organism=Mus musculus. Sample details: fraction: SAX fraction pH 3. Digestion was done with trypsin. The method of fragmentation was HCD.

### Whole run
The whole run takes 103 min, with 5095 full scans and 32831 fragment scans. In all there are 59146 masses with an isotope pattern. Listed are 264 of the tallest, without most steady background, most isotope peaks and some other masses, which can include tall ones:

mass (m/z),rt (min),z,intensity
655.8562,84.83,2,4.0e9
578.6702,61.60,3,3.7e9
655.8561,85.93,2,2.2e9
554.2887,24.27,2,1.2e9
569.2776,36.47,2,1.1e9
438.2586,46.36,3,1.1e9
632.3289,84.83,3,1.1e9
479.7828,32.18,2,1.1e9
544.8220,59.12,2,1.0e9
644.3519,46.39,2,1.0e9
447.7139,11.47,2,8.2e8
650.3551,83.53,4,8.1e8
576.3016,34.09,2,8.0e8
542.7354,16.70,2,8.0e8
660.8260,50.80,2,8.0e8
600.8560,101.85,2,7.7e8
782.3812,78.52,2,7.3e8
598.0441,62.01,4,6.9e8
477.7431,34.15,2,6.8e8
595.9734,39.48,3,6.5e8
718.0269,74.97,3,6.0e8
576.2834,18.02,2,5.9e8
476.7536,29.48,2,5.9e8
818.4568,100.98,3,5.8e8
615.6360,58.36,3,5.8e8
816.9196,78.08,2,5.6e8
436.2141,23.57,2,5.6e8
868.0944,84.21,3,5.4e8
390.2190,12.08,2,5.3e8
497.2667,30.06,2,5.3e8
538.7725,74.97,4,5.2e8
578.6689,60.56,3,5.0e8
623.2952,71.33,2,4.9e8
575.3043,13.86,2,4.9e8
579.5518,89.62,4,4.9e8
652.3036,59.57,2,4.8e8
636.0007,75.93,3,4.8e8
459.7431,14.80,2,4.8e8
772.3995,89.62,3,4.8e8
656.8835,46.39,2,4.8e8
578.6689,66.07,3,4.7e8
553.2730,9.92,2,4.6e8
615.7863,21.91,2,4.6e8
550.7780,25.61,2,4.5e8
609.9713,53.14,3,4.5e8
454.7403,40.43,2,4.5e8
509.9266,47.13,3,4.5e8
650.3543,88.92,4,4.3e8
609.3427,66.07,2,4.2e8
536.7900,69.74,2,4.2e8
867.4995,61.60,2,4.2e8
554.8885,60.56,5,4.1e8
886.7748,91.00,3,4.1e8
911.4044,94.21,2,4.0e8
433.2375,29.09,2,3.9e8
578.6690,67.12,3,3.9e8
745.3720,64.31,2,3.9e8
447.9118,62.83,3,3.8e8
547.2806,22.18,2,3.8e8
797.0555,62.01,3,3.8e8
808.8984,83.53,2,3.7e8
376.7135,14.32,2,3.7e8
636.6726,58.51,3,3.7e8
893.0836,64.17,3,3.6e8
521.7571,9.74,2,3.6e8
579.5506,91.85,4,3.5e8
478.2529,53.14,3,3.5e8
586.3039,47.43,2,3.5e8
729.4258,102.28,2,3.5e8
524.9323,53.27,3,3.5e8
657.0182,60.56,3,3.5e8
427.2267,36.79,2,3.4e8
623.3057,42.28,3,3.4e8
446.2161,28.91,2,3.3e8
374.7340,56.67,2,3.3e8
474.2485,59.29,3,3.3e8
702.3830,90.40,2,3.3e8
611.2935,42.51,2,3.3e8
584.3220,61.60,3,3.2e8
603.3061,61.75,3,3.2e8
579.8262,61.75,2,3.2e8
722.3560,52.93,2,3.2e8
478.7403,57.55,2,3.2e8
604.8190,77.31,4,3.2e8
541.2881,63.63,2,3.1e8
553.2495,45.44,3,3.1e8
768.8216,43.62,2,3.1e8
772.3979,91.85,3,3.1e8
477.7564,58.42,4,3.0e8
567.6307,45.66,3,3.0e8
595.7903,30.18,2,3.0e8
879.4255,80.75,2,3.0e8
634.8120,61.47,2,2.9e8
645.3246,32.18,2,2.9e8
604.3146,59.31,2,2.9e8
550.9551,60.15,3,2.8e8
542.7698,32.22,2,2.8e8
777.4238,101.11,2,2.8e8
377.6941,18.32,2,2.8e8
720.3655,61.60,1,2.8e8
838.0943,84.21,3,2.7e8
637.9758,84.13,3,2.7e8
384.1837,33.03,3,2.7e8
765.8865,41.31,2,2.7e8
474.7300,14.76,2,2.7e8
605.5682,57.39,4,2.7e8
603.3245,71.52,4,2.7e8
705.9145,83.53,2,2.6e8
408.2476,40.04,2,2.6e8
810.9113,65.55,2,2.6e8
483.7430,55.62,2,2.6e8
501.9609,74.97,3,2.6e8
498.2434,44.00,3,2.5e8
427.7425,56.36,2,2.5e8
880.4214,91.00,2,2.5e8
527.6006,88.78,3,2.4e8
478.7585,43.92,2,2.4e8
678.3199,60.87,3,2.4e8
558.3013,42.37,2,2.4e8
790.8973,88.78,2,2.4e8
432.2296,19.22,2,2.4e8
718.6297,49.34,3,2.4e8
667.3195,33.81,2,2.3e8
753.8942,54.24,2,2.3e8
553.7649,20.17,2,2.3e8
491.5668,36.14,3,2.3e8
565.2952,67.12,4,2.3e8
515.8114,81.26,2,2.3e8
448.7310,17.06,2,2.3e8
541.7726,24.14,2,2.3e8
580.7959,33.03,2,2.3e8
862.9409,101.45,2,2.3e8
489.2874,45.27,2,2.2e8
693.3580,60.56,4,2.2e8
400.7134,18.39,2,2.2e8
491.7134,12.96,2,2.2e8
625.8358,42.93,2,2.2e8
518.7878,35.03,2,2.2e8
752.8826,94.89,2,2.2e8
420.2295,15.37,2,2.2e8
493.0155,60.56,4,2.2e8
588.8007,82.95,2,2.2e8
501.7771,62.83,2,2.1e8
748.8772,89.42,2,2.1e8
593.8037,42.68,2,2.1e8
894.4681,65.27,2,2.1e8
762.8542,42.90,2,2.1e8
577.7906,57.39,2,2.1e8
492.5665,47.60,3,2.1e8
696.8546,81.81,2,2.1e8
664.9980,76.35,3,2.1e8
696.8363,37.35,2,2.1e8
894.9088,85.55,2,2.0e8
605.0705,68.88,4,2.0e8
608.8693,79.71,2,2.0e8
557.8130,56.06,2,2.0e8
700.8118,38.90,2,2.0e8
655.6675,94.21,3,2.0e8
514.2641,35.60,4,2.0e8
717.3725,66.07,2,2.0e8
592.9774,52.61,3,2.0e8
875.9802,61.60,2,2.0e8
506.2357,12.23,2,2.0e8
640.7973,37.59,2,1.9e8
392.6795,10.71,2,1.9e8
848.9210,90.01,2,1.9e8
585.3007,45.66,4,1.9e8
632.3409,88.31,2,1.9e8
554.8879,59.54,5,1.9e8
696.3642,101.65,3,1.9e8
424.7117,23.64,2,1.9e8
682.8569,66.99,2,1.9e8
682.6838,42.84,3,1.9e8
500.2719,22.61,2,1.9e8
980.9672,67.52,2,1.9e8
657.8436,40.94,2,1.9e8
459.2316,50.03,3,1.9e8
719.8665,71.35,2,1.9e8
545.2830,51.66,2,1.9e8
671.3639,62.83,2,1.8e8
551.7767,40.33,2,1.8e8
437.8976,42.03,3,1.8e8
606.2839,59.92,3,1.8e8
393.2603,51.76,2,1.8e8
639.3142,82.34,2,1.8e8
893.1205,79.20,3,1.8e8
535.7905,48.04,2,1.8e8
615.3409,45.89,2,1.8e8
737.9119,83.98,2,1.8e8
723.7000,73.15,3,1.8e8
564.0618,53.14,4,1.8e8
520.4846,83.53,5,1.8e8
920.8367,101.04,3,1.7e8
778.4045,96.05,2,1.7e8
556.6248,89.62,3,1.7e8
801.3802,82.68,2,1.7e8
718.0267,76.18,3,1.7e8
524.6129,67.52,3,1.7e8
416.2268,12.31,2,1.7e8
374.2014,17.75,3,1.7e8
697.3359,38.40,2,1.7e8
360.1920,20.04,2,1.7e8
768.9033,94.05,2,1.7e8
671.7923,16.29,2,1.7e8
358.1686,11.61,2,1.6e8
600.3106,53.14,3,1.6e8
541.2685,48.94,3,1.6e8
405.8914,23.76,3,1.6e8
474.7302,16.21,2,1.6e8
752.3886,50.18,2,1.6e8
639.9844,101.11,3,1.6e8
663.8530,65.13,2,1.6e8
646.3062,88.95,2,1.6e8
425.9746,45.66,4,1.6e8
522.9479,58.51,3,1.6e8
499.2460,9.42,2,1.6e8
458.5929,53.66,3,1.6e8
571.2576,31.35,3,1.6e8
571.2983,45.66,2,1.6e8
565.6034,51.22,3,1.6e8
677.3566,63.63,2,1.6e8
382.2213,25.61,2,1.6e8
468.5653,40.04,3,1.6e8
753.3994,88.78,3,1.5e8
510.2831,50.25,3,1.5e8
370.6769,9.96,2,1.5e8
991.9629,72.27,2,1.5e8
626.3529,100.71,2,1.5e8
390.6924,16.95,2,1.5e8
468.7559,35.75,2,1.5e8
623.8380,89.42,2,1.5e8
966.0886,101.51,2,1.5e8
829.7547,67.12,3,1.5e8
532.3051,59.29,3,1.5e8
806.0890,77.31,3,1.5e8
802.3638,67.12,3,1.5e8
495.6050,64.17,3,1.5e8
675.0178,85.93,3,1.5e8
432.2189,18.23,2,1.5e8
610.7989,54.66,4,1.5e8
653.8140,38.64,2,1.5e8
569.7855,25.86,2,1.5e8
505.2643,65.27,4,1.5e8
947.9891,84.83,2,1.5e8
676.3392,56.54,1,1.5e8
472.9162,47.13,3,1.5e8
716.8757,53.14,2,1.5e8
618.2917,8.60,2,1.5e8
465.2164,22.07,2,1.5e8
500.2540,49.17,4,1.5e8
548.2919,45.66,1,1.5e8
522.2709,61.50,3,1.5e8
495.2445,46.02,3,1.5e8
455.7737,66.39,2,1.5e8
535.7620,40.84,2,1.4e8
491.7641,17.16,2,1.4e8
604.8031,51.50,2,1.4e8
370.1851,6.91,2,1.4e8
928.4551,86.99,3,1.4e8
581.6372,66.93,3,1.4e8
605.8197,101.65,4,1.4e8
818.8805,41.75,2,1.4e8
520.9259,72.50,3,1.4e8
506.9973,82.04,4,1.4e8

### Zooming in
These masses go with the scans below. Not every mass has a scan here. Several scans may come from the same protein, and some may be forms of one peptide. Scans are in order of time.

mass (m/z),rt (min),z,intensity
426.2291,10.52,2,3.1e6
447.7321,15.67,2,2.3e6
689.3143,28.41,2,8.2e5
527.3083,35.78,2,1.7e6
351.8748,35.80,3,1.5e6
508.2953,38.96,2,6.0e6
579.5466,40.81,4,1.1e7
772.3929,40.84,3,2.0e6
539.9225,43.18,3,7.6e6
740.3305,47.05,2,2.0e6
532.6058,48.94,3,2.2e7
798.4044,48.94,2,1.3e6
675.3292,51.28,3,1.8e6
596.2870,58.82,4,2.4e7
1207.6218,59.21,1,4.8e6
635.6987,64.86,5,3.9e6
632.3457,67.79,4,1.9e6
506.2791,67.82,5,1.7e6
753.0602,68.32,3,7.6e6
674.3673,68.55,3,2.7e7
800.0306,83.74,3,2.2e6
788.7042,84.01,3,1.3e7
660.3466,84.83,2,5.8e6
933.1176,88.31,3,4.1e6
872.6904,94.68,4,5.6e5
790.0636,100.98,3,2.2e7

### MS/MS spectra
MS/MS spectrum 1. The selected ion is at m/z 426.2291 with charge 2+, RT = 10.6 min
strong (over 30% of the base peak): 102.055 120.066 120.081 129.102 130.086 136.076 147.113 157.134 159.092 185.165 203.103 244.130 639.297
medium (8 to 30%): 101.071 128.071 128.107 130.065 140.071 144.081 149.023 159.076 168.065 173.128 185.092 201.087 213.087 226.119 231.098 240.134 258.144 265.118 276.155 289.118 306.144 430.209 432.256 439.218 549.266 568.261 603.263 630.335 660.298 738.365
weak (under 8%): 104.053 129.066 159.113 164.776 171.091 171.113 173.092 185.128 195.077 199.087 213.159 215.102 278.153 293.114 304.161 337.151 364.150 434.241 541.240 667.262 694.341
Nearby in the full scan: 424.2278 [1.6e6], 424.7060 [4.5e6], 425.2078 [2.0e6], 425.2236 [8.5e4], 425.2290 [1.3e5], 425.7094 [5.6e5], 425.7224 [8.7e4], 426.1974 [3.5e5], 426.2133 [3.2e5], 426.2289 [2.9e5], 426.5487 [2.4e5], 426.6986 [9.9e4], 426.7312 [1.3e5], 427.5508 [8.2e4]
Peak labels: 147.113 is y1 +K, 276.155 is y2 +E, 439.218 is y3 +Y, 568.261 is y4 +E, 639.297 is y5 +A, 738.365 is y6 +V, 213.159 is b2 +IV, 129.102 is y1-H2O, 130.086 is y1-NH3, 258.144 is y2-H2O, 185.165 is a2, 364.150 is internal AEY, 102.055 is imm(E), 136.076 is imm(Y)
Peptide call: IVAEYEK
Posterior probability: 0.99
From: Transforming acidic coiled-coil-containing protein 2 (Tacc2, Q9JJG0) (or a close relative)

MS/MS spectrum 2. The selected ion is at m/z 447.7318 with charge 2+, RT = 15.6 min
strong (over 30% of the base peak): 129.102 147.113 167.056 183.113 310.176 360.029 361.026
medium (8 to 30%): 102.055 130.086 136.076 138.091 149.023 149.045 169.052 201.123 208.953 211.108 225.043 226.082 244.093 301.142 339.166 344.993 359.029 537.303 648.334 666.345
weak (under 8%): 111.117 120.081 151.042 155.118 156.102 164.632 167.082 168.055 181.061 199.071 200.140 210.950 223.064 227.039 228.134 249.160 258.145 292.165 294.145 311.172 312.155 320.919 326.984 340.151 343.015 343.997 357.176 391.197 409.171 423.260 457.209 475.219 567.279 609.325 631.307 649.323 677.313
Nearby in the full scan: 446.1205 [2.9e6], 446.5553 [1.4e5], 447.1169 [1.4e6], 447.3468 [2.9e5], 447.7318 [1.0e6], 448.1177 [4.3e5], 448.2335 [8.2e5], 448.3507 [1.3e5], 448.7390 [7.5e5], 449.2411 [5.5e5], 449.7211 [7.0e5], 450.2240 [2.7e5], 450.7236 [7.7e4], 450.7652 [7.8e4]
Peak labels: 147.113 is y1 +K, 310.176 is y2 +Y, 423.260 is y3 +L, 537.303 is y4 +N, 666.345 is y5 +E, 129.102 is y1-H2O, 130.086 is y1-NH3, 292.165 is y2-H2O, 648.334 is y5-H2O, 649.323 is y5-NH3, 211.108 is b2-H2O, 340.151 is b3-H2O, 567.279 is b5-H2O, 102.055 is a1, 201.123 is a2, 339.166 is internal ENL-H2O, 357.176 is internal ENL, 391.197 is internal NLY, 136.076 is imm(Y)
Peptide call: EVENLYK
Posterior probability: 0.99
From: Histone PARylation factor 1 (Hpf1, Q8CFE2)

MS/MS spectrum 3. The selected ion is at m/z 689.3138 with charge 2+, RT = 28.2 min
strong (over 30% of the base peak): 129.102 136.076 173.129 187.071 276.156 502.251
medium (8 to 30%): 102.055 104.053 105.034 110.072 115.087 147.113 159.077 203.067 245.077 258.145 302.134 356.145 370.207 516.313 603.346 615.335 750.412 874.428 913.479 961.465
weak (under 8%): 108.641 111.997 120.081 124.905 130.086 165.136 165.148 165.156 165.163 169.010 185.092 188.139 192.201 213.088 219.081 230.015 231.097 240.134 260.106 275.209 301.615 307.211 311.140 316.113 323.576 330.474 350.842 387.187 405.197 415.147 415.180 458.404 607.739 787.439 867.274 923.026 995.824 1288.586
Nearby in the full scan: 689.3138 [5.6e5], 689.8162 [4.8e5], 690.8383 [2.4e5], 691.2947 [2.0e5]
Peak labels: 147.113 is y1 +K, 276.156 is y2 +E, 405.197 is y3 +E, 502.251 is y4 +P, 615.335 is y5 +L, 874.428 is y7 +MQ, 961.465 is y8 +S, 187.071 is b2 +AD, 316.113 is b3 +E, 129.102 is y1-H2O, 130.086 is y1-NH3, 258.145 is y2-H2O, 387.187 is y3-H2O, 159.077 is a2, 356.145 is internal PEE, 102.055 is imm(E), 104.053 is imm(M)
Peptide call: ADETSMQLPEEK
Posterior probability: 0.99
From: MANSC domain-containing protein 1 (Mansc1, Q9CR33)

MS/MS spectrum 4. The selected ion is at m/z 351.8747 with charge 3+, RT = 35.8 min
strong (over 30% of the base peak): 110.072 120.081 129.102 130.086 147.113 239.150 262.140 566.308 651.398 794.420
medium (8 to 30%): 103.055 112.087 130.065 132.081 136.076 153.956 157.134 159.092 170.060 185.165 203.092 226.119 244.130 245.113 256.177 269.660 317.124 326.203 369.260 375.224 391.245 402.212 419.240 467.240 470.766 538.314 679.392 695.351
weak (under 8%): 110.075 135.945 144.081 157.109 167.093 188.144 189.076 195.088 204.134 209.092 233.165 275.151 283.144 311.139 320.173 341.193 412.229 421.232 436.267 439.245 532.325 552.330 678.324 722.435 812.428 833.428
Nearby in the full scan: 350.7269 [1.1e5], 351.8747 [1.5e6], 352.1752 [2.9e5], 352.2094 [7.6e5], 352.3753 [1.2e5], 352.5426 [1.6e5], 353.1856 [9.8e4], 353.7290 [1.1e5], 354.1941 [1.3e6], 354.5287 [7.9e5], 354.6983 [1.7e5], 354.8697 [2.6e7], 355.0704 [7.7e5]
Peak labels: 147.113 is y1 +K, 262.140 is y2 +D, 375.224 is y3 +L, 421.232 is y6++ +RYF, 470.766 is y7++ +V, 369.260 is b3 +LVR, 532.325 is b4 +Y, 679.392 is b5 +F, 129.102 is y1-H2O, 130.086 is y1-NH3, 244.130 is y2-H2O, 245.113 is y2-NH3, 412.229 is y6-H2O++, 185.165 is a2, 651.398 is a5, 256.177 is internal VR, 283.144 is internal YF-CO, 311.139 is internal YF, 320.173 is internal RY, 419.240 is internal VRY, 467.240 is internal RYF, 566.308 is internal VRYF, 112.087 is imm(R-NH3), 120.081 is imm(F), 136.076 is imm(Y)
Peptide call: LVRYFLDK
Posterior probability: 0.99
From: Branched-chain alpha-ketoacid dehydrogenase kinase (Bckdk, O55028)

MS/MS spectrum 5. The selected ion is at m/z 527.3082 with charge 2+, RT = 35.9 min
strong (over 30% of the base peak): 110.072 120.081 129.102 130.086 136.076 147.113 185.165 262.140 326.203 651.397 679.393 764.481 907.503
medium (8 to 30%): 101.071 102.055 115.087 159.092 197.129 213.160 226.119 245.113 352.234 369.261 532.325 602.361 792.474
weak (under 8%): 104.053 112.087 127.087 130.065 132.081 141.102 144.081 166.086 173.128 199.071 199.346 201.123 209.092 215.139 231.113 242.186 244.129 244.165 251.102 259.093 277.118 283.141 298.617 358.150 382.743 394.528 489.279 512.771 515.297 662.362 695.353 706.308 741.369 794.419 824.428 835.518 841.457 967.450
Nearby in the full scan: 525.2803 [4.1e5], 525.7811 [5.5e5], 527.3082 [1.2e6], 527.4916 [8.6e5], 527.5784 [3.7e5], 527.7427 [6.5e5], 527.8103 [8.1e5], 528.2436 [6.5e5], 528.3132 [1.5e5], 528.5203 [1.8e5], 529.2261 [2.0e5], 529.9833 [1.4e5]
The same neutral mass as scan 4, at another charge and at about the same time. Shared peaks include that scan's b3, b4, b5, y1 and y2.
Peak labels: 147.113 is y1 +K, 262.140 is y2 +D, 841.457 is y6, 213.160 is b2 +LV, 369.261 is b3 +R, 532.325 is b4 +Y, 679.393 is b5 +F, 792.474 is b6 +L, 907.503 is b7 +D, 129.102 is y1-H2O, 130.086 is y1-NH3, 244.129 is y2-H2O, 245.113 is y2-NH3, 824.428 is y6-NH3, 352.234 is b3-NH3, 515.297 is b4-NH3, 662.362 is b5-NH3, 185.165 is a2, 651.397 is a5, 764.481 is a6, 112.087 is imm(R-NH3), 120.081 is imm(F), 136.076 is imm(Y)
Peptide call: LVRYFLDK
Posterior probability: 0.99
From: Branched-chain alpha-ketoacid dehydrogenase kinase (Bckdk, O55028)

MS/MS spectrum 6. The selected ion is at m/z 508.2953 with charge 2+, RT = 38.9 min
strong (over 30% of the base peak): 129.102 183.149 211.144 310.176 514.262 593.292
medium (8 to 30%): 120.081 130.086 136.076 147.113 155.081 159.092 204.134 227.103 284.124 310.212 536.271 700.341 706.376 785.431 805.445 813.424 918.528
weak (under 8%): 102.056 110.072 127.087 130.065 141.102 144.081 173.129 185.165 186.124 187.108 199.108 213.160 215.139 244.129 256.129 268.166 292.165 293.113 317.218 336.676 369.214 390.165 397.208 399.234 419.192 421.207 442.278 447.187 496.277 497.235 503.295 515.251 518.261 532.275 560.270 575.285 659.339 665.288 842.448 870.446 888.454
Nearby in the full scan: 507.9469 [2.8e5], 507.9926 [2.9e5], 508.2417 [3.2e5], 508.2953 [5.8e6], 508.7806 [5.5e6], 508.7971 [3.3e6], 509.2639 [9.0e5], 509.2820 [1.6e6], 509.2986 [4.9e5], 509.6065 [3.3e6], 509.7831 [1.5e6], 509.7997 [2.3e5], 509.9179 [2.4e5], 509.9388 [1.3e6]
Peak labels: 147.113 is y1 +K, 310.176 is y2 +Y, 536.271 is y4 +PE, 593.292 is y5 +G, 706.376 is y6 +L, 805.445 is y7 +V, 918.528 is y8 +L, 211.144 is b2 +PL, 310.212 is b3 +V, 129.102 is y1-H2O, 130.086 is y1-NH3, 292.165 is y2-H2O, 421.207 is y3-H2O, 518.261 is y4-H2O, 575.285 is y5-H2O, 183.149 is a2, 127.087 is internal GP-CO, 155.081 is internal GP, 185.165 is internal LV-CO, 199.108 is internal PE-CO, 213.160 is internal LV, 227.103 is internal PE, 268.166 is internal LGP, 284.124 is internal GPE, 293.113 is internal EY, 390.165 is internal PEY, 397.208 is internal LGPE, 447.187 is internal GPEY, 102.056 is imm(E), 136.076 is imm(Y)
Peptide call: PLVLGPEYK
Posterior probability: 0.99
From: N-acetylgalactosaminyltransferase 7 (Galnt7, Q80VA0)

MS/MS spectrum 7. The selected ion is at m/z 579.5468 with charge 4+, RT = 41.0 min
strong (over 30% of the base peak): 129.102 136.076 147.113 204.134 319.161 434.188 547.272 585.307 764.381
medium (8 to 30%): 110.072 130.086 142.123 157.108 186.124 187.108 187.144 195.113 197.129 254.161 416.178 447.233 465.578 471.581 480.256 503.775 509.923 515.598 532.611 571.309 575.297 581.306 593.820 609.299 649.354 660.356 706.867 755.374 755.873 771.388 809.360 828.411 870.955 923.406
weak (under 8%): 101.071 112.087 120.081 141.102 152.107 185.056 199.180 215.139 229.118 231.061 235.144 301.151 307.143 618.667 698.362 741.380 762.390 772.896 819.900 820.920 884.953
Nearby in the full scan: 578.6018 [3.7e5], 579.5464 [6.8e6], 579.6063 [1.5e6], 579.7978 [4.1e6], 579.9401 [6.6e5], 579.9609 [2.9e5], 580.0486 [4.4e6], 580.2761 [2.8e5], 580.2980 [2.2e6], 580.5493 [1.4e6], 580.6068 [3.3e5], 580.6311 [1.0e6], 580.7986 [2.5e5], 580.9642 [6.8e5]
Peak labels: 147.113 is y1 +K, 204.134 is y2 +G, 319.161 is y3 +D, 434.188 is y4 +D, 547.272 is y5 +L, 660.356 is y6 +L, 254.161 is b2 +RP, 480.256 is b4 +PE, 609.299 is b5 +E, 447.233 is b7++ +QR, 503.775 is b8++ +L, 585.307 is b9++ +Y, 649.354 is b10++ +K, 706.867 is b11++ +D, 471.581 is b11+++, 764.381 is b12++ +D, 509.923 is b12+++, 828.411 is b13++ +Q, 884.953 is b14++ +L, 129.102 is y1-H2O, 130.086 is y1-NH3, 186.124 is y2-H2O, 187.108 is y2-NH3, 301.151 is y3-H2O, 416.178 is y4-H2O, 771.388 is y7-NH3, 755.374 is b12-H2O++, 755.873 is b12-NH3++, 819.900 is b13-NH3++, 581.306 is a5, 195.113 is internal PP, 229.118 is internal LD, 231.061 is internal DD, 101.071 is imm(Q), 112.087 is imm(R-NH3), 136.076 is imm(Y)
Peptide call: RPPEEQRLYKDDQLLDDGK
Posterior probability: 0.99
From: Elongin-B (Elob, P62869)

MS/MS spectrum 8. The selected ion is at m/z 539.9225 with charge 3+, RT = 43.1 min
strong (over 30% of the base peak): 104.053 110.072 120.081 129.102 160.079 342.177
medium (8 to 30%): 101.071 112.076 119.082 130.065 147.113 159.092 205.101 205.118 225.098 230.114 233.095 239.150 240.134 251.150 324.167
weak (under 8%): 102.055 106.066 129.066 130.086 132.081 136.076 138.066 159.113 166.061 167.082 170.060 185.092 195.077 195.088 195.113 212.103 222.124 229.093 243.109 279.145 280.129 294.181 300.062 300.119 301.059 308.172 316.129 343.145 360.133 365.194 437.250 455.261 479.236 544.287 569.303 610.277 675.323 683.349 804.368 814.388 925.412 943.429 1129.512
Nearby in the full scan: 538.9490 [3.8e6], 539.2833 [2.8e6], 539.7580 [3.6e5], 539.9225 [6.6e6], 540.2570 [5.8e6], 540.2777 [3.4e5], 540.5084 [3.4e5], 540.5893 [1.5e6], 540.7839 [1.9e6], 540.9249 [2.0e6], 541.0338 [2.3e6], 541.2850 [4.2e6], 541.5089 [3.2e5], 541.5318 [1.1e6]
Peak labels: 205.118 is y2 +SV, 342.177 is y3 +H, 455.261 is y4 +I, 569.303 is y5 +N, 683.349 is y6 +N, 814.388 is y7 +M, 943.429 is y8 +E, 1129.512 is y9 +W, 233.095 is b2 +MT, 675.323 is b5 +QKW, 804.368 is b6 +E, 324.167 is y3-H2O, 437.250 is y4-H2O, 925.412 is y8-H2O, 343.145 is b3-H2O, 205.101 is a2, 212.103 is internal TQ-H2O, 225.098 is internal HS, 229.093 is internal NN, 230.114 is internal TQ, 251.150 is internal IH, 316.129 is internal WE, 360.133 is internal MNN, 365.194 is internal NIH, 479.236 is internal NNIH, 544.287 is internal TQKW, 101.071 is imm(Q), 102.055 is imm(E), 104.053 is imm(M), 110.072 is imm(H), 159.092 is imm(W)
Peptide call: MTQKWEMNNIHSV
Posterior probability: 0.99
From: N-acetylgalactosaminyltransferase 7 (Galnt7, Q80VA0)

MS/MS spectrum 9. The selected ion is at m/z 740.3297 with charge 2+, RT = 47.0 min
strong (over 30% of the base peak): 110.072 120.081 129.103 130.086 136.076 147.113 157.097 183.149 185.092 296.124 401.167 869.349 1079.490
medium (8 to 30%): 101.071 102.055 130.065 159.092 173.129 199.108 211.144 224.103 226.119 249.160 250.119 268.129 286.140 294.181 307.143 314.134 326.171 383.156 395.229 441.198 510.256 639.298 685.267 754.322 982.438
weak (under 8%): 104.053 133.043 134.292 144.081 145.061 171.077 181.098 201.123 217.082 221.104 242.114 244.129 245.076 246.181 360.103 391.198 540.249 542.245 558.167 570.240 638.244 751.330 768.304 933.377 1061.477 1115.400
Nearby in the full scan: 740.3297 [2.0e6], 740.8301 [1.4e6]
Peak labels: 147.113 is y1 +K, 294.181 is y2 +F, 395.229 is y3 +T, 510.256 is y4 +D, 639.298 is y5 +E, 754.322 is y6 +D, 869.349 is y7 +D, 982.438 is y8 +L, 1079.490 is y9 +P, 540.249 is y9++, 185.092 is b2 +SP, 286.140 is b3 +T, 401.167 is b4 +D, 129.103 is y1-H2O, 130.086 is y1-NH3, 1061.477 is y9-H2O, 268.129 is b3-H2O, 383.156 is b4-H2O, 157.097 is a2, 181.098 is internal PT-H2O, 183.149 is internal PL-CO, 199.108 is internal PT, 211.144 is internal PL, 217.082 is internal TD, 245.076 is internal DE, 296.124 is internal PTD-H2O, 314.134 is internal PTD, 326.171 is internal DPL, 360.103 is internal DDE, 441.198 is internal DPLD, 570.240 is internal PLDDE, 685.267 is internal PLDDED, 102.055 is imm(E), 120.081 is imm(F)
Peptide call: SPTDPLDDEDTFK
Posterior probability: 0.99
From: Double-strand break repair protein MRE11 (Mre11, Q61216)

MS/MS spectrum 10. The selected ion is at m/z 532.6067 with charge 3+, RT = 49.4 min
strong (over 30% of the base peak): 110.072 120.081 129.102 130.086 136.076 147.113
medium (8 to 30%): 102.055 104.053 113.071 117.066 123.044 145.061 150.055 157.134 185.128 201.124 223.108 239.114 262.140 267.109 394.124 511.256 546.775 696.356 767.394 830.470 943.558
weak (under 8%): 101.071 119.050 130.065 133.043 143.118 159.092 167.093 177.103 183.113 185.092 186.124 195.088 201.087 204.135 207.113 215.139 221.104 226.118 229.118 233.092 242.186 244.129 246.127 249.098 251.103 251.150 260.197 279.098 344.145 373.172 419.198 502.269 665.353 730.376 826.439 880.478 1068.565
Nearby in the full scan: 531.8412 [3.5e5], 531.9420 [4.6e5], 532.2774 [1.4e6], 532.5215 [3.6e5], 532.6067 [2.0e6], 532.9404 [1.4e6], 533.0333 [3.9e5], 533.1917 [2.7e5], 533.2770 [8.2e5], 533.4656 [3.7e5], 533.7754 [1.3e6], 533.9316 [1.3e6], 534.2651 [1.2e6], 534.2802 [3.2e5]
Peak labels: 147.113 is y1 +K, 262.140 is y2 +D, 665.353 is y12++, 267.109 is b2 +HE, 419.198 is b7++, 511.256 is b9++ +LA, 546.775 is b10++ +A, 129.102 is y1-H2O, 130.086 is y1-NH3, 244.129 is y2-H2O, 373.172 is y3-H2O, 249.098 is b2-H2O, 239.114 is a2, 102.055 is imm(E), 110.072 is imm(H)
Peptide call: HEGLERDLAALEDK
Posterior probability: 0.90
From: Spectrin alpha chain, non-erythrocytic 1 (Sptan1, P16546)

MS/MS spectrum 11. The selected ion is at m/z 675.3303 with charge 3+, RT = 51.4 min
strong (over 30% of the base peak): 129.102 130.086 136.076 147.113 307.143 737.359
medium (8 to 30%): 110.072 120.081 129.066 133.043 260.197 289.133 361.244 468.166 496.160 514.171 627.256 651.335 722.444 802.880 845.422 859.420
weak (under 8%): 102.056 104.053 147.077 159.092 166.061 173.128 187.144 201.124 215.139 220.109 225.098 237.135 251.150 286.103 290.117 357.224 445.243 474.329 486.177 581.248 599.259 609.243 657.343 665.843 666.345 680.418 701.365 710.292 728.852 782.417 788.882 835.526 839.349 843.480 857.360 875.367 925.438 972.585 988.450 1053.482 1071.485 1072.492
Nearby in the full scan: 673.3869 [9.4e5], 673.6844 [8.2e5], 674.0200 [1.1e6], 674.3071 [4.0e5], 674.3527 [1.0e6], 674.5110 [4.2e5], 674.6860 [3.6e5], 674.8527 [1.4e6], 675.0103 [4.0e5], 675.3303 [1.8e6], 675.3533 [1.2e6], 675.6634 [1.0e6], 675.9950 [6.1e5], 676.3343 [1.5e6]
Peak labels: 147.113 is y1 +K, 307.143 is y2 +C(+57.02), 201.124 is b2 +LS, 357.224 is b3 +R, 651.335 is b10++, 737.359 is b12++ +GD, 802.880 is b13++ +M, 859.420 is b14++ +I, 129.102 is y1-H2O, 130.086 is y1-NH3, 289.133 is y2-H2O, 290.117 is y2-NH3, 680.418 is b6-NH3, 843.480 is b7-NH3, 728.852 is b12-NH3++, 173.128 is a2, 104.053 is imm(M), 133.043 is imm(C(cam)), 136.076 is imm(Y)
Peptide call: LSRALRYYYDGDMIC(+57.02)K
Posterior probability: 0.90
From: GA-binding protein alpha chain (Gabpa, Q00422)
Further peaks fit a co-eluting peptide: EC(+57.02)SHITFLTIK [z=2] - 260.197 is y2, 361.244 is y3, 474.329 is y4, 514.171 is b4, 627.256 is b5, 722.444 is y6, 835.526 is y7, 875.367 is b7, 972.585 is y8, 988.450 is b8

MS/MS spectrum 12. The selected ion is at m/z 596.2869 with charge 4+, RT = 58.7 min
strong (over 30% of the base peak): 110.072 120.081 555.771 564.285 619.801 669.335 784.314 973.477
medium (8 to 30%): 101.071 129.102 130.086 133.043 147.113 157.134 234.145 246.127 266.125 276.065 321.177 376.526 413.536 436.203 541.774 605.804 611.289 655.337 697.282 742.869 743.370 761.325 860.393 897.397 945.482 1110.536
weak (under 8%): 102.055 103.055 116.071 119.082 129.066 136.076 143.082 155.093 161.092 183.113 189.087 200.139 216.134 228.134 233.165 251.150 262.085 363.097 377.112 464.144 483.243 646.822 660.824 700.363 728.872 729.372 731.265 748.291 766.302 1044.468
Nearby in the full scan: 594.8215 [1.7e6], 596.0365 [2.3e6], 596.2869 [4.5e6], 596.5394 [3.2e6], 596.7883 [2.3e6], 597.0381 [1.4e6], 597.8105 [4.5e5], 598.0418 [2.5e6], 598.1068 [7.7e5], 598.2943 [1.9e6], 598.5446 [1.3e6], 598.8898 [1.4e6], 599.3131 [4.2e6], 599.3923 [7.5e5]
Peak labels: 147.113 is y1 +K, 234.145 is y2 +S, 321.177 is y3 +S, 161.092 is y3++, 436.203 is y4 +D, 697.282 is y6 +TC(+57.02), 784.314 is y7 +S, 897.397 is y8 +I, 1044.468 is y9 +F, 761.325 is b6, 860.393 is b7 +V, 973.477 is b8 +L, 1110.536 is b9 +H, 555.771 is b9++, 619.801 is b10++ +Q, 413.536 is b10+++, 669.335 is b11++ +V, 742.869 is b12++ +F, 129.102 is y1-H2O, 130.086 is y1-NH3, 216.134 is y2-H2O, 766.302 is y7-H2O, 611.289 is b10-NH3++, 660.824 is b11-NH3++, 133.043 is a1, 246.127 is a2, 945.482 is a8, 189.087 is internal ST, 200.139 is internal QV-CO, 228.134 is internal QV, 251.150 is internal LH, 262.085 is internal TC(+57.02), 266.125 is internal HQ, 276.065 is internal C(+57.02)D, 363.097 is internal C(+57.02)DS, 377.112 is internal TC(+57.02)D, 464.144 is internal STC(+57.02)D, 101.071 is imm(Q), 102.055 is imm(E), 110.072 is imm(H), 120.081 is imm(F), 743.370 is b12++ isotope
Peptide call: C(+57.02)LDRSEVLHQVFISTC(+57.02)DSSK at M+1
Posterior probability: 0.99
From: N-acetylgalactosaminyltransferase 7 (Galnt7, Q80VA0)

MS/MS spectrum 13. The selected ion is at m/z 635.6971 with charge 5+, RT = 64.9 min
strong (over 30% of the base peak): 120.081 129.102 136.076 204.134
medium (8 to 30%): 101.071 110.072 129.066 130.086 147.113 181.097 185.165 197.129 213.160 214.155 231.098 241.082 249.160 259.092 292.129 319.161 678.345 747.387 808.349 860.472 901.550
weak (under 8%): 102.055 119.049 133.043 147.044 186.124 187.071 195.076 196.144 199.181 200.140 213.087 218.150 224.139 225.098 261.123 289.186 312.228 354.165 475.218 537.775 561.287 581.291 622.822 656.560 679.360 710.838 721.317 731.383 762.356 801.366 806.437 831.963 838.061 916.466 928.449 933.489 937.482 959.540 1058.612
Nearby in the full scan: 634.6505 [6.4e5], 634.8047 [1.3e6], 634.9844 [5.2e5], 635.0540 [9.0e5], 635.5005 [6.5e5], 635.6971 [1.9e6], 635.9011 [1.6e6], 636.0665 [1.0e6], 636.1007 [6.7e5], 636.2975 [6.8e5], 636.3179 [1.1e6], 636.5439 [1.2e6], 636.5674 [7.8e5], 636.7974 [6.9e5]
Peak labels: 147.113 is y1 +K, 204.134 is y2 +G, 319.161 is y3 +D, 581.291 is y5 +YV, 678.345 is y6 +P, 806.437 is y7 +K, 937.482 is y8 +M, 537.775 is y9++ +H, 710.838 is y12++ +C(+57.02)VS, 838.061 is y21+++, 259.092 is b2 +EE, 129.102 is y1-H2O, 130.086 is y1-NH3, 186.124 is y2-H2O, 241.082 is b2-H2O, 354.165 is b3-H2O, 102.055 is a1, 231.098 is a2, 187.071 is internal AD, 225.098 is internal SH, 261.123 is internal PY, 292.129 is internal YQ, 475.218 is internal PYVD, 101.071 is imm(Q), 110.072 is imm(H), 133.043 is imm(C(cam)), 136.076 is imm(Y)
Peptide call: EELYQN(+0.98)LTREQADYC(+57.02)VSHMKPYVDGK
Posterior probability: 0.30
Lower-ranked matches: anything else (confidence 0.70)
From: Spectrin alpha chain, non-erythrocytic 1 (Sptan1, P16546), if the peptide is right

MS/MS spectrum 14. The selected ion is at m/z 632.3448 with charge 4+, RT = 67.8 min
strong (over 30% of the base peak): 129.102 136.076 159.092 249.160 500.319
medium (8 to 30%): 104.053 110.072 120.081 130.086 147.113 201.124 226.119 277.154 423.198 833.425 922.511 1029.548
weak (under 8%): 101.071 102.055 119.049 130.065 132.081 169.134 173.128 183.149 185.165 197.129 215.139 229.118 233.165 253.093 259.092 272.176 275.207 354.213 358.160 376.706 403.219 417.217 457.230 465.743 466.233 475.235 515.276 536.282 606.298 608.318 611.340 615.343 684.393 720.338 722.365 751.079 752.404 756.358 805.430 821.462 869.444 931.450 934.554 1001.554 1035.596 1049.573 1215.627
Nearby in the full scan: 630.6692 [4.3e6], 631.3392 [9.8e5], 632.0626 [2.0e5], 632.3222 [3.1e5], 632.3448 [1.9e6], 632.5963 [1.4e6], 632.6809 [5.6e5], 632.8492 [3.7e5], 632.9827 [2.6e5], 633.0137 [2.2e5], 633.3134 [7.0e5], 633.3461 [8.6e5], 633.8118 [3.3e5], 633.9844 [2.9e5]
Peak labels: 147.113 is y1 +K, 275.207 is y2 +K, 500.319 is y4 +PQ, 615.343 is y5 +D, 752.404 is y6 +H, 376.706 is y6++, 922.511 is y8 +GL, 1035.596 is y9 +I, 611.340 is y10++ +W, 277.154 is b2 +YI, 129.102 is y1-H2O, 130.086 is y1-NH3, 417.217 is b4-H2O, 249.160 is a2, 169.134 is internal PV-CO, 197.129 is internal PV, 215.139 is internal IT, 226.119 is internal PQ, 253.093 is internal HD, 354.213 is internal PQK, 423.198 is internal GLHD, 101.071 is imm(Q), 110.072 is imm(H), 136.076 is imm(Y), 159.092 is imm(W)
Peptide call: YITGYQRNLPVWIGLHDPQKK
Posterior probability: 0.90
From: Regenerating islet-derived protein 4 (Reg4, Q9D8G5)

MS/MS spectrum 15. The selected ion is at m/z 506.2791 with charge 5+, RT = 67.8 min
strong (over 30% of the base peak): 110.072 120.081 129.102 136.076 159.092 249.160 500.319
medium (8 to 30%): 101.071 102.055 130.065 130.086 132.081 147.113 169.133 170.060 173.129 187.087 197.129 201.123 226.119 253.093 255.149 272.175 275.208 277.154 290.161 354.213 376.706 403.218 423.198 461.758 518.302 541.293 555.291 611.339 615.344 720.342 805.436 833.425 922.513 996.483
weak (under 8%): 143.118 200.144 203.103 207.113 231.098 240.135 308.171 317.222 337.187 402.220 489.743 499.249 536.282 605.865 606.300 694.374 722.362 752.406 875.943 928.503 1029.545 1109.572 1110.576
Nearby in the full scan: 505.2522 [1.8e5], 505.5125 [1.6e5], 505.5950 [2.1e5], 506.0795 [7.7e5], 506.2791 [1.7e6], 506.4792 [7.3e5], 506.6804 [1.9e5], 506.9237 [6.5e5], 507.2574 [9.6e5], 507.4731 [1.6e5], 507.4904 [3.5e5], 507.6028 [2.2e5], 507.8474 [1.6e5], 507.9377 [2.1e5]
Peak labels: 147.113 is y1 +K, 275.208 is y2 +K, 500.319 is y4 +PQ, 615.344 is y5 +D, 752.406 is y6 +H, 376.706 is y6++, 922.513 is y8 +GL, 461.758 is y8++, 518.302 is y9++ +I, 611.339 is y10++ +W, 277.154 is b2 +YI, 996.483 is b8, 1109.572 is b9 +L, 555.291 is b9++, 129.102 is y1-H2O, 130.086 is y1-NH3, 489.743 is b8-H2O++, 249.160 is a2, 169.133 is internal PV-CO, 197.129 is internal PV, 226.119 is internal PQ, 253.093 is internal HD, 308.171 is internal GLH, 354.213 is internal PQK, 423.198 is internal GLHD, 101.071 is imm(Q), 110.072 is imm(H), 136.076 is imm(Y), 159.092 is imm(W), 1110.576 is b9 isotope
Peptide call: YITGYQRNLPVWIGLHDPQKK at M+1
Posterior probability: 0.99
From: Regenerating islet-derived protein 4 (Reg4, Q9D8G5)

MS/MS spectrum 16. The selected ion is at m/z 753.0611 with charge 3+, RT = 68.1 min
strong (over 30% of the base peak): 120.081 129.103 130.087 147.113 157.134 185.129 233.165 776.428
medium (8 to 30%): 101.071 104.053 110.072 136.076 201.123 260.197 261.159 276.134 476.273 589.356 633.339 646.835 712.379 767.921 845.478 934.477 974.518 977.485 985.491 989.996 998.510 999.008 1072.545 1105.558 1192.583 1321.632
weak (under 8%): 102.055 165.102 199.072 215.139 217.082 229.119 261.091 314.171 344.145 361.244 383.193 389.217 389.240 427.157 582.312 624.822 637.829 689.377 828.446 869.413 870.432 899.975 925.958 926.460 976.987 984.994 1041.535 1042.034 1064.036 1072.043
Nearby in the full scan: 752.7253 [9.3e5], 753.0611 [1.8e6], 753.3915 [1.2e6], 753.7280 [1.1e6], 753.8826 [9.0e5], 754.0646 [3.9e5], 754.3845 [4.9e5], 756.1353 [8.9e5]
Peak labels: 147.113 is y1 +K, 260.197 is y2 +I, 361.244 is y3 +T, 776.428 is y12++, 934.477 is y15++ +SND, 998.510 is y16++ +Q, 1072.043 is y17++ +F, 261.159 is b2 +LF, 389.217 is b3 +Q, 129.103 is y1-H2O, 130.087 is y1-NH3, 767.921 is y12-NH3++, 925.958 is y15-NH3++, 233.165 is a2, 215.139 is internal TL, 276.134 is internal FQ, 101.071 is imm(Q), 104.053 is imm(M), 120.081 is imm(F), 136.076 is imm(Y), 926.460 is y15-NH3++ isotope, 999.008 is y16++ isotope, 1072.545 is y17++ isotope
Peptide call: LFQSNDPTLRRMC(+57.02)YLTIK at M+1
Posterior probability: 0.90
From: Coatomer subunit gamma-1 (Copg1, Q9QZE5)

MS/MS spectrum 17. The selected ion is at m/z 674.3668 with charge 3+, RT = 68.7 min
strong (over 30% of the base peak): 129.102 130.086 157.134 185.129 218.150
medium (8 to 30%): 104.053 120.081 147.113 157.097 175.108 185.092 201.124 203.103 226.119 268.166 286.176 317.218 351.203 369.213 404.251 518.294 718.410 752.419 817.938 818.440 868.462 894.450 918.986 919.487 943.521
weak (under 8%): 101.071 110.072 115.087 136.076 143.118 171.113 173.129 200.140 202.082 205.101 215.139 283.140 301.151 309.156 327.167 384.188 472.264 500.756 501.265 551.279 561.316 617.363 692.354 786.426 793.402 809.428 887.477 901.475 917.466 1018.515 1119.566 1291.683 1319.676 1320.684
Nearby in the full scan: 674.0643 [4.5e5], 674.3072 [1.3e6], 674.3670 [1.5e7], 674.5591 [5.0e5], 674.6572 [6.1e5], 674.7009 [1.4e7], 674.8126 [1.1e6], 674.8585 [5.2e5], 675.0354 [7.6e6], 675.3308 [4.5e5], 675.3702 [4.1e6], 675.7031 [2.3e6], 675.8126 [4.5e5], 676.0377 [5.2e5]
Peak labels: 147.113 is y1 +K, 218.150 is y2 +A, 317.218 is y3 +V, 404.251 is y4 +S, 518.294 is y5 +N, 617.363 is y6 +V, 718.410 is y7 +T, 943.521 is y9 +PQ, 472.264 is y9++, 752.419 is y14++, 817.938 is y15++ +M, 868.462 is y16++ +T, 918.986 is y17++ +T, 185.129 is b2 +AL, 286.176 is b3 +T, 809.428 is b15++, 129.102 is y1-H2O, 130.086 is y1-NH3, 200.140 is y2-H2O, 201.124 is y2-NH3, 501.265 is y5-NH3, 268.166 is b3-H2O, 369.213 is b4-H2O, 157.134 is a2, 143.118 is internal VA-CO, 157.097 is internal SP-CO, 171.113 is internal VA, 175.108 is internal TT-CO, 185.092 is internal SP, 202.082 is internal NS, 203.103 is internal TT, 215.139 is internal LT, 226.119 is internal PQ, 283.140 is internal VNS-H2O, 301.151 is internal VNS, 309.156 is internal PQT-H2O, 327.167 is internal PQT, 101.071 is imm(Q), 104.053 is imm(M), 120.081 is imm(F), 818.440 is y15++ isotope, 919.487 is y17++ isotope
Peptide call: ALTTMGFRLSPQTVNSVAK
Posterior probability: 0.99
From: Sorcin (Sri, Q6P069)

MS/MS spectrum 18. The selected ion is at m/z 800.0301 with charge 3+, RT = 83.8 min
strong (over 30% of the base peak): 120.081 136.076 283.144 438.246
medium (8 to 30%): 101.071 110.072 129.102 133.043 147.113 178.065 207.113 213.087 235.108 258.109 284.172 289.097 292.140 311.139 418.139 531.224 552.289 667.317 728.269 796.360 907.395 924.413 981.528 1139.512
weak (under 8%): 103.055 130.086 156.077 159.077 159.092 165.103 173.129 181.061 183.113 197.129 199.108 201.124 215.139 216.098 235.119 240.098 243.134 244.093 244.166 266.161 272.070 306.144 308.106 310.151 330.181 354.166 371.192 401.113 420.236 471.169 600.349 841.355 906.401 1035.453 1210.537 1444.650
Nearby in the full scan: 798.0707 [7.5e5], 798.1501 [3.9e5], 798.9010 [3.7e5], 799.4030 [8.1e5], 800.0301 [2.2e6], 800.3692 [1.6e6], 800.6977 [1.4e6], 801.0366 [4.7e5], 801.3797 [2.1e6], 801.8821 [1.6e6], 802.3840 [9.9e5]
Peak labels: 147.113 is y1 +K, 284.172 is y2 +H, 438.246 is y4 +PG, 552.289 is y5 +N, 667.317 is y6 +D, 796.360 is y7 +E, 924.413 is y8 +Q, 1139.512 is y10 +SQ, 1210.537 is y11 +A, 1444.650 is y13 +SF, 311.139 is b2 +YF, 471.169 is b3 +C(+57.02), 728.269 is b5 +QE, 841.355 is b6 +I, 129.102 is y1-H2O, 130.086 is y1-NH3, 266.161 is y2-H2O, 420.236 is y4-H2O, 906.401 is y8-H2O, 907.395 is y8-NH3, 1035.453 is y9-NH3, 283.144 is a2, 159.077 is internal AS, 173.129 is internal LS-CO, 183.113 is internal LS-H2O, 201.124 is internal LS, 207.113 is internal SF-CO, 215.139 is internal EI-CO, 216.098 is internal SQ, 235.108 is internal SF, 240.098 is internal QE-H2O, 243.134 is internal EI, 258.109 is internal QE, 289.097 is internal C(+57.02)Q, 292.140 is internal PGH, 306.144 is internal SFA, 308.106 is internal FC(+57.02), 371.192 is internal QEI, 418.139 is internal C(+57.02)QE, 531.224 is internal C(+57.02)QEI, 101.071 is imm(Q), 110.072 is imm(H), 120.081 is imm(F), 133.043 is imm(C(cam)), 136.076 is imm(Y)
Peptide call: YFC(+57.02)QEILSFASQQEDNPGHK
Posterior probability: 0.99
From: Trafficking protein particle complex subunit 10 (Trappc10, Q3TLI0)

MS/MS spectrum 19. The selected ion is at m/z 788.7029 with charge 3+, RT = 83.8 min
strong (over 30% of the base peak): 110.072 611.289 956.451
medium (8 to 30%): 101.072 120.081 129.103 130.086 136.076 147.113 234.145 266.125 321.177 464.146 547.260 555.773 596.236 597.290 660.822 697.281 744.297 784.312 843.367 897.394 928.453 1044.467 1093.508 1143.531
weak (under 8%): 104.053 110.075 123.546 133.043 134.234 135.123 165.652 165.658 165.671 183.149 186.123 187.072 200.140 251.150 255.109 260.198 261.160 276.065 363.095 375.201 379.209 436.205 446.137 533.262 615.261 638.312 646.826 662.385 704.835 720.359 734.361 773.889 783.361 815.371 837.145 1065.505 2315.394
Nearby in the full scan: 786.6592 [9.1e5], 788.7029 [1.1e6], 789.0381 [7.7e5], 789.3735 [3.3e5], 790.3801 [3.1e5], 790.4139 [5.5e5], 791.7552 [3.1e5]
Peak labels: 147.113 is y1 +K, 234.145 is y2 +S, 321.177 is y3 +S, 436.205 is y4 +D, 596.236 is y5 +C(+57.02), 697.281 is y6 +T, 784.312 is y7 +S, 897.394 is y8 +I, 1044.467 is y9 +F, 1143.531 is y10 +V, 704.835 is y12++ +HQ, 615.261 is b5, 744.297 is b6 +E, 843.367 is b7 +V, 956.451 is b8 +L, 1093.508 is b9 +H, 547.260 is b9++, 611.289 is b10++ +Q, 660.822 is b11++ +V, 734.361 is b12++ +F, 129.103 is y1-H2O, 130.086 is y1-NH3, 815.371 is a7, 928.453 is a8, 251.150 is internal LH, 261.160 is internal FI, 266.125 is internal HQ, 276.065 is internal C(+57.02)D, 363.095 is internal C(+57.02)DS, 375.201 is internal QVF, 379.209 is internal LHQ, 464.146 is internal STC(+57.02)D, 101.072 is imm(Q), 110.072 is imm(H), 120.081 is imm(F), 133.043 is imm(C(cam))
Peptide call: C(+39.99)LDRSEVLHQVFISTC(+57.02)DSSK
Posterior probability: 0.70
Lower-ranked matches: anything else (confidence 0.30)
From: N-acetylgalactosaminyltransferase 7 (Galnt7, Q80VA0), if the peptide is right

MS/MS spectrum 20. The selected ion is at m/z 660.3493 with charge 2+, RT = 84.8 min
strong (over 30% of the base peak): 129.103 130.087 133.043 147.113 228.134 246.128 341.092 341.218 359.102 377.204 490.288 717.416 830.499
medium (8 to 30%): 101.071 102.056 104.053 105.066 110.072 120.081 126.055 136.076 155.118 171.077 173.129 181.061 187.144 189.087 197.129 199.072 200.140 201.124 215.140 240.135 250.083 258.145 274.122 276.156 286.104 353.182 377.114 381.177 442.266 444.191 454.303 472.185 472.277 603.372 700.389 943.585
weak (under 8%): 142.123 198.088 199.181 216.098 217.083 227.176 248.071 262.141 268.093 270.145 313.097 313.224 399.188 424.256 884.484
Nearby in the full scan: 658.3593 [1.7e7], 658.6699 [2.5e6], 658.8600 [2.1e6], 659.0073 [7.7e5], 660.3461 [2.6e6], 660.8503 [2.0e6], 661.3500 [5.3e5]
Peak labels: 147.113 is y1 +K, 276.156 is y2 +E, 377.204 is y3 +T, 490.288 is y4 +L, 603.372 is y5 +L, 717.416 is y6 +N, 830.499 is y7 +L, 943.585 is y8 +I, 217.083 is b2 +ES, 377.114 is b3 +C(+57.02), 129.103 is y1-H2O, 130.087 is y1-NH3, 258.145 is y2-H2O, 472.277 is y4-H2O, 700.389 is y6-NH3, 199.072 is b2-H2O, 359.102 is b3-H2O, 472.185 is b4-H2O, 102.056 is a1, 189.087 is a2, 187.144 is internal LT-CO, 197.129 is internal LT-H2O, 199.181 is internal IL-CO, 200.140 is internal LN-CO, 215.140 is internal LT, 227.176 is internal IL, 228.134 is internal LN, 246.128 is internal C(+57.02)I-CO, 248.071 is internal SC(+57.02), 274.122 is internal C(+57.02)I, 341.218 is internal ILN, 442.266 is internal NLLT, 454.303 is internal ILNL, 133.043 is imm(C(cam))
Peptide call: ESC(+57.02)ILNLLTEK
Posterior probability: 0.99
From: Nitric oxide-associated protein 1 (Noa1, Q9JJG9)

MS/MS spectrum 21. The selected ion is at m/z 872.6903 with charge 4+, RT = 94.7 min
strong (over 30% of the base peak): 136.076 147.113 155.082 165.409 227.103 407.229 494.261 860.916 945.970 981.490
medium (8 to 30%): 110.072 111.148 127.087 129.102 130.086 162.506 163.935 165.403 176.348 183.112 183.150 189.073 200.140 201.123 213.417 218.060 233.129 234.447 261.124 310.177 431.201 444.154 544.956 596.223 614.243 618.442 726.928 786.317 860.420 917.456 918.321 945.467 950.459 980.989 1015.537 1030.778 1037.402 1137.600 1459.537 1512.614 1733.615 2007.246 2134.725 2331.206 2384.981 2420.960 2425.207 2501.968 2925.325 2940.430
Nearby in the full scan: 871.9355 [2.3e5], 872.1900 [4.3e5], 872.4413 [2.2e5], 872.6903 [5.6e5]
Peak labels: 147.113 is y1 +K, 310.177 is y2 +Y, 407.229 is y3 +P, 494.261 is y4 +S, 860.420 is y16++, 945.467 is y18++ +GL, 980.989 is y19++ +A, 155.082 is b2 +GP, 129.102 is y1-H2O, 130.086 is y1-NH3, 127.087 is a2, 136.076 is imm(Y), 860.916 is y16++ isotope, 945.970 is y18++ isotope, 981.490 is y19++ isotope
Peptide call: GPNSEDLNRTVDLLAGLGAERPETANTAQSPYK at M+3
Posterior probability: 0.75
Lower-ranked matches: GPNSEDLNRTVDLLAGLGAERPETAN(+0.98)TAQSPYK at M+2 (confidence 0.10); anything else (confidence 0.15)
From: Trafficking protein particle complex subunit 10 (Trappc10, Q3TLI0)

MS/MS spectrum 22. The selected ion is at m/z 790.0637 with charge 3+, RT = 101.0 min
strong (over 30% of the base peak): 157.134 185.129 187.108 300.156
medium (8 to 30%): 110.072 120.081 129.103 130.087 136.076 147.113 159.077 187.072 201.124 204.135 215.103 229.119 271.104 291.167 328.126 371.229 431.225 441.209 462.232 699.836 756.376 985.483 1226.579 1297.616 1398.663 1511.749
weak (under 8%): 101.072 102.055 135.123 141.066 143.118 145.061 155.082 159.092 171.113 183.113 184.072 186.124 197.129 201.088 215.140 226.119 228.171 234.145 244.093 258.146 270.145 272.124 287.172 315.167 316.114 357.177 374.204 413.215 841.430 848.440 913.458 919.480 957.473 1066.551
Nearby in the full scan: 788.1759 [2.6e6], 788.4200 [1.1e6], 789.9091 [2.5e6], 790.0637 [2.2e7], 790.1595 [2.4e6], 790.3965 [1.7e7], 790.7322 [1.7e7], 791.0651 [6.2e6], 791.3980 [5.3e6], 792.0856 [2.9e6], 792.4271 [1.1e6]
Peak labels: 147.113 is y1 +K, 204.135 is y2 +G, 291.167 is y3 +S, 462.232 is y5 +GN, 848.440 is y8 +RMV, 919.480 is y9 +A, 1066.551 is y10 +F, 1226.579 is y11 +C(+57.02), 1297.616 is y12 +A, 1398.663 is y13 +T, 699.836 is y13++, 1511.749 is y14 +L, 756.376 is y14++, 841.430 is y16++ +GI, 913.458 is y18++ +GS, 985.483 is y20++ +GS, 185.129 is b2 +AL, 300.156 is b3 +D, 129.103 is y1-H2O, 130.087 is y1-NH3, 186.124 is y2-H2O, 187.108 is y2-NH3, 157.134 is a2, 143.118 is internal GI-CO, 145.061 is internal GS, 171.113 is internal GI, 197.129 is internal LT-H2O, 201.124 is internal LD-CO, 215.103 is internal DV, 215.140 is internal LT, 229.119 is internal LD, 258.146 is internal SGI, 272.124 is internal DVG, 315.167 is internal GSGI, 371.229 is internal SGIL, 120.081 is imm(F)
Peptide call: ALDVGSGSGILTAC(+57.02)FARMVGNSGK
Posterior probability: 0.99
From: Protein-L-isoaspartate(D-aspartate) O-methyltransferase (Pcmt1, P23506)

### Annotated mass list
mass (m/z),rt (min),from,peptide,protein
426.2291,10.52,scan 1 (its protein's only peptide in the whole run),IVAEYEK,Tacc2 (or a close relative) (rests on one peptide)
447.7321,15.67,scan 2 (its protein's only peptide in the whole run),EVENLYK,Hpf1 (rests on one peptide)
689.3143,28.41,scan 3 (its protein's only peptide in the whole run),ADETSMQLPEEK,Mansc1 (rests on one peptide)
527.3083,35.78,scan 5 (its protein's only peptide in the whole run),LVRYFLDK,Bckdk (rests on one peptide)
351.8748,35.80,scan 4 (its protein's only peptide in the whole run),LVRYFLDK,Bckdk (rests on one peptide)
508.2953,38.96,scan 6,PLVLGPEYK,Galnt7
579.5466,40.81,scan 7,RPPEEQRLYKDDQLLDDGK,Elob
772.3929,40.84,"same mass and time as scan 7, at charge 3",RPPEEQRLYKDDQLLDDGK,Elob
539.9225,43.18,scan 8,MTQKWEMNNIHSV,Galnt7
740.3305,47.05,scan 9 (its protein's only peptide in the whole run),SPTDPLDDEDTFK,Mre11 (rests on one peptide)
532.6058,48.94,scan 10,HEGLERDLAALEDK,Sptan1
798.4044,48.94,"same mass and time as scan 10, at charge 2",HEGLERDLAALEDK,Sptan1
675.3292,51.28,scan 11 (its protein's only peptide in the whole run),LSRALRYYYDGDMIC(+57.02)K,Gabpa (rests on one peptide)
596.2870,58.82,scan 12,C(+57.02)LDRSEVLHQVFISTC(+57.02)DSSK at M+1,Galnt7
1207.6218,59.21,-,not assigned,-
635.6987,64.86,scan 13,EELYQN(+0.98)LTREQADYC(+57.02)VSHMKPYVDGK (only a guess),"Sptan1, if the peptide is right"
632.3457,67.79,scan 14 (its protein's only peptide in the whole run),YITGYQRNLPVWIGLHDPQKK,Reg4 (rests on one peptide)
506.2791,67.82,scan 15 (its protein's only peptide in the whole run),YITGYQRNLPVWIGLHDPQKK at M+1,Reg4 (rests on one peptide)
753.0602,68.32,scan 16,LFQSNDPTLRRMC(+57.02)YLTIK at M+1,Copg1
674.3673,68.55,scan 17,ALTTMGFRLSPQTVNSVAK,Sri
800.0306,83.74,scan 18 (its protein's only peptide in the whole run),YFC(+57.02)QEILSFASQQEDNPGHK,Trappc10 (rests on one peptide)
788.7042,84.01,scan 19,C(+39.99)LDRSEVLHQVFISTC(+57.02)DSSK (uncertain),"Galnt7, if the peptide is right"
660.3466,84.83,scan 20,ESC(+57.02)ILNLLTEK,Noa1
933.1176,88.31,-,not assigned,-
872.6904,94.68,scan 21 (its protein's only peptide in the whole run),GPNSEDLNRTVDLLAGLGAERPETANTAQSPYK at M+3 (uncertain),Trappc10 (rests on one peptide)
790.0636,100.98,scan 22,ALDVGSGSGILTAC(+57.02)FARMVGNSGK,Pcmt1

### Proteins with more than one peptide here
- Scans 6, 8 and 12: 3 peptides of N-acetylgalactosaminyltransferase 7 (Galnt7, Q80VA0). These scans cover residues 155-163 and 625-657 of its 657 residues. Scan 19 may belong here too.
- Scans 18 and 21: 2 peptides of Trafficking protein particle complex subunit 10 (Trappc10, Q3TLI0). These scans cover residues 410-442 and 558-577 of its 1258 residues.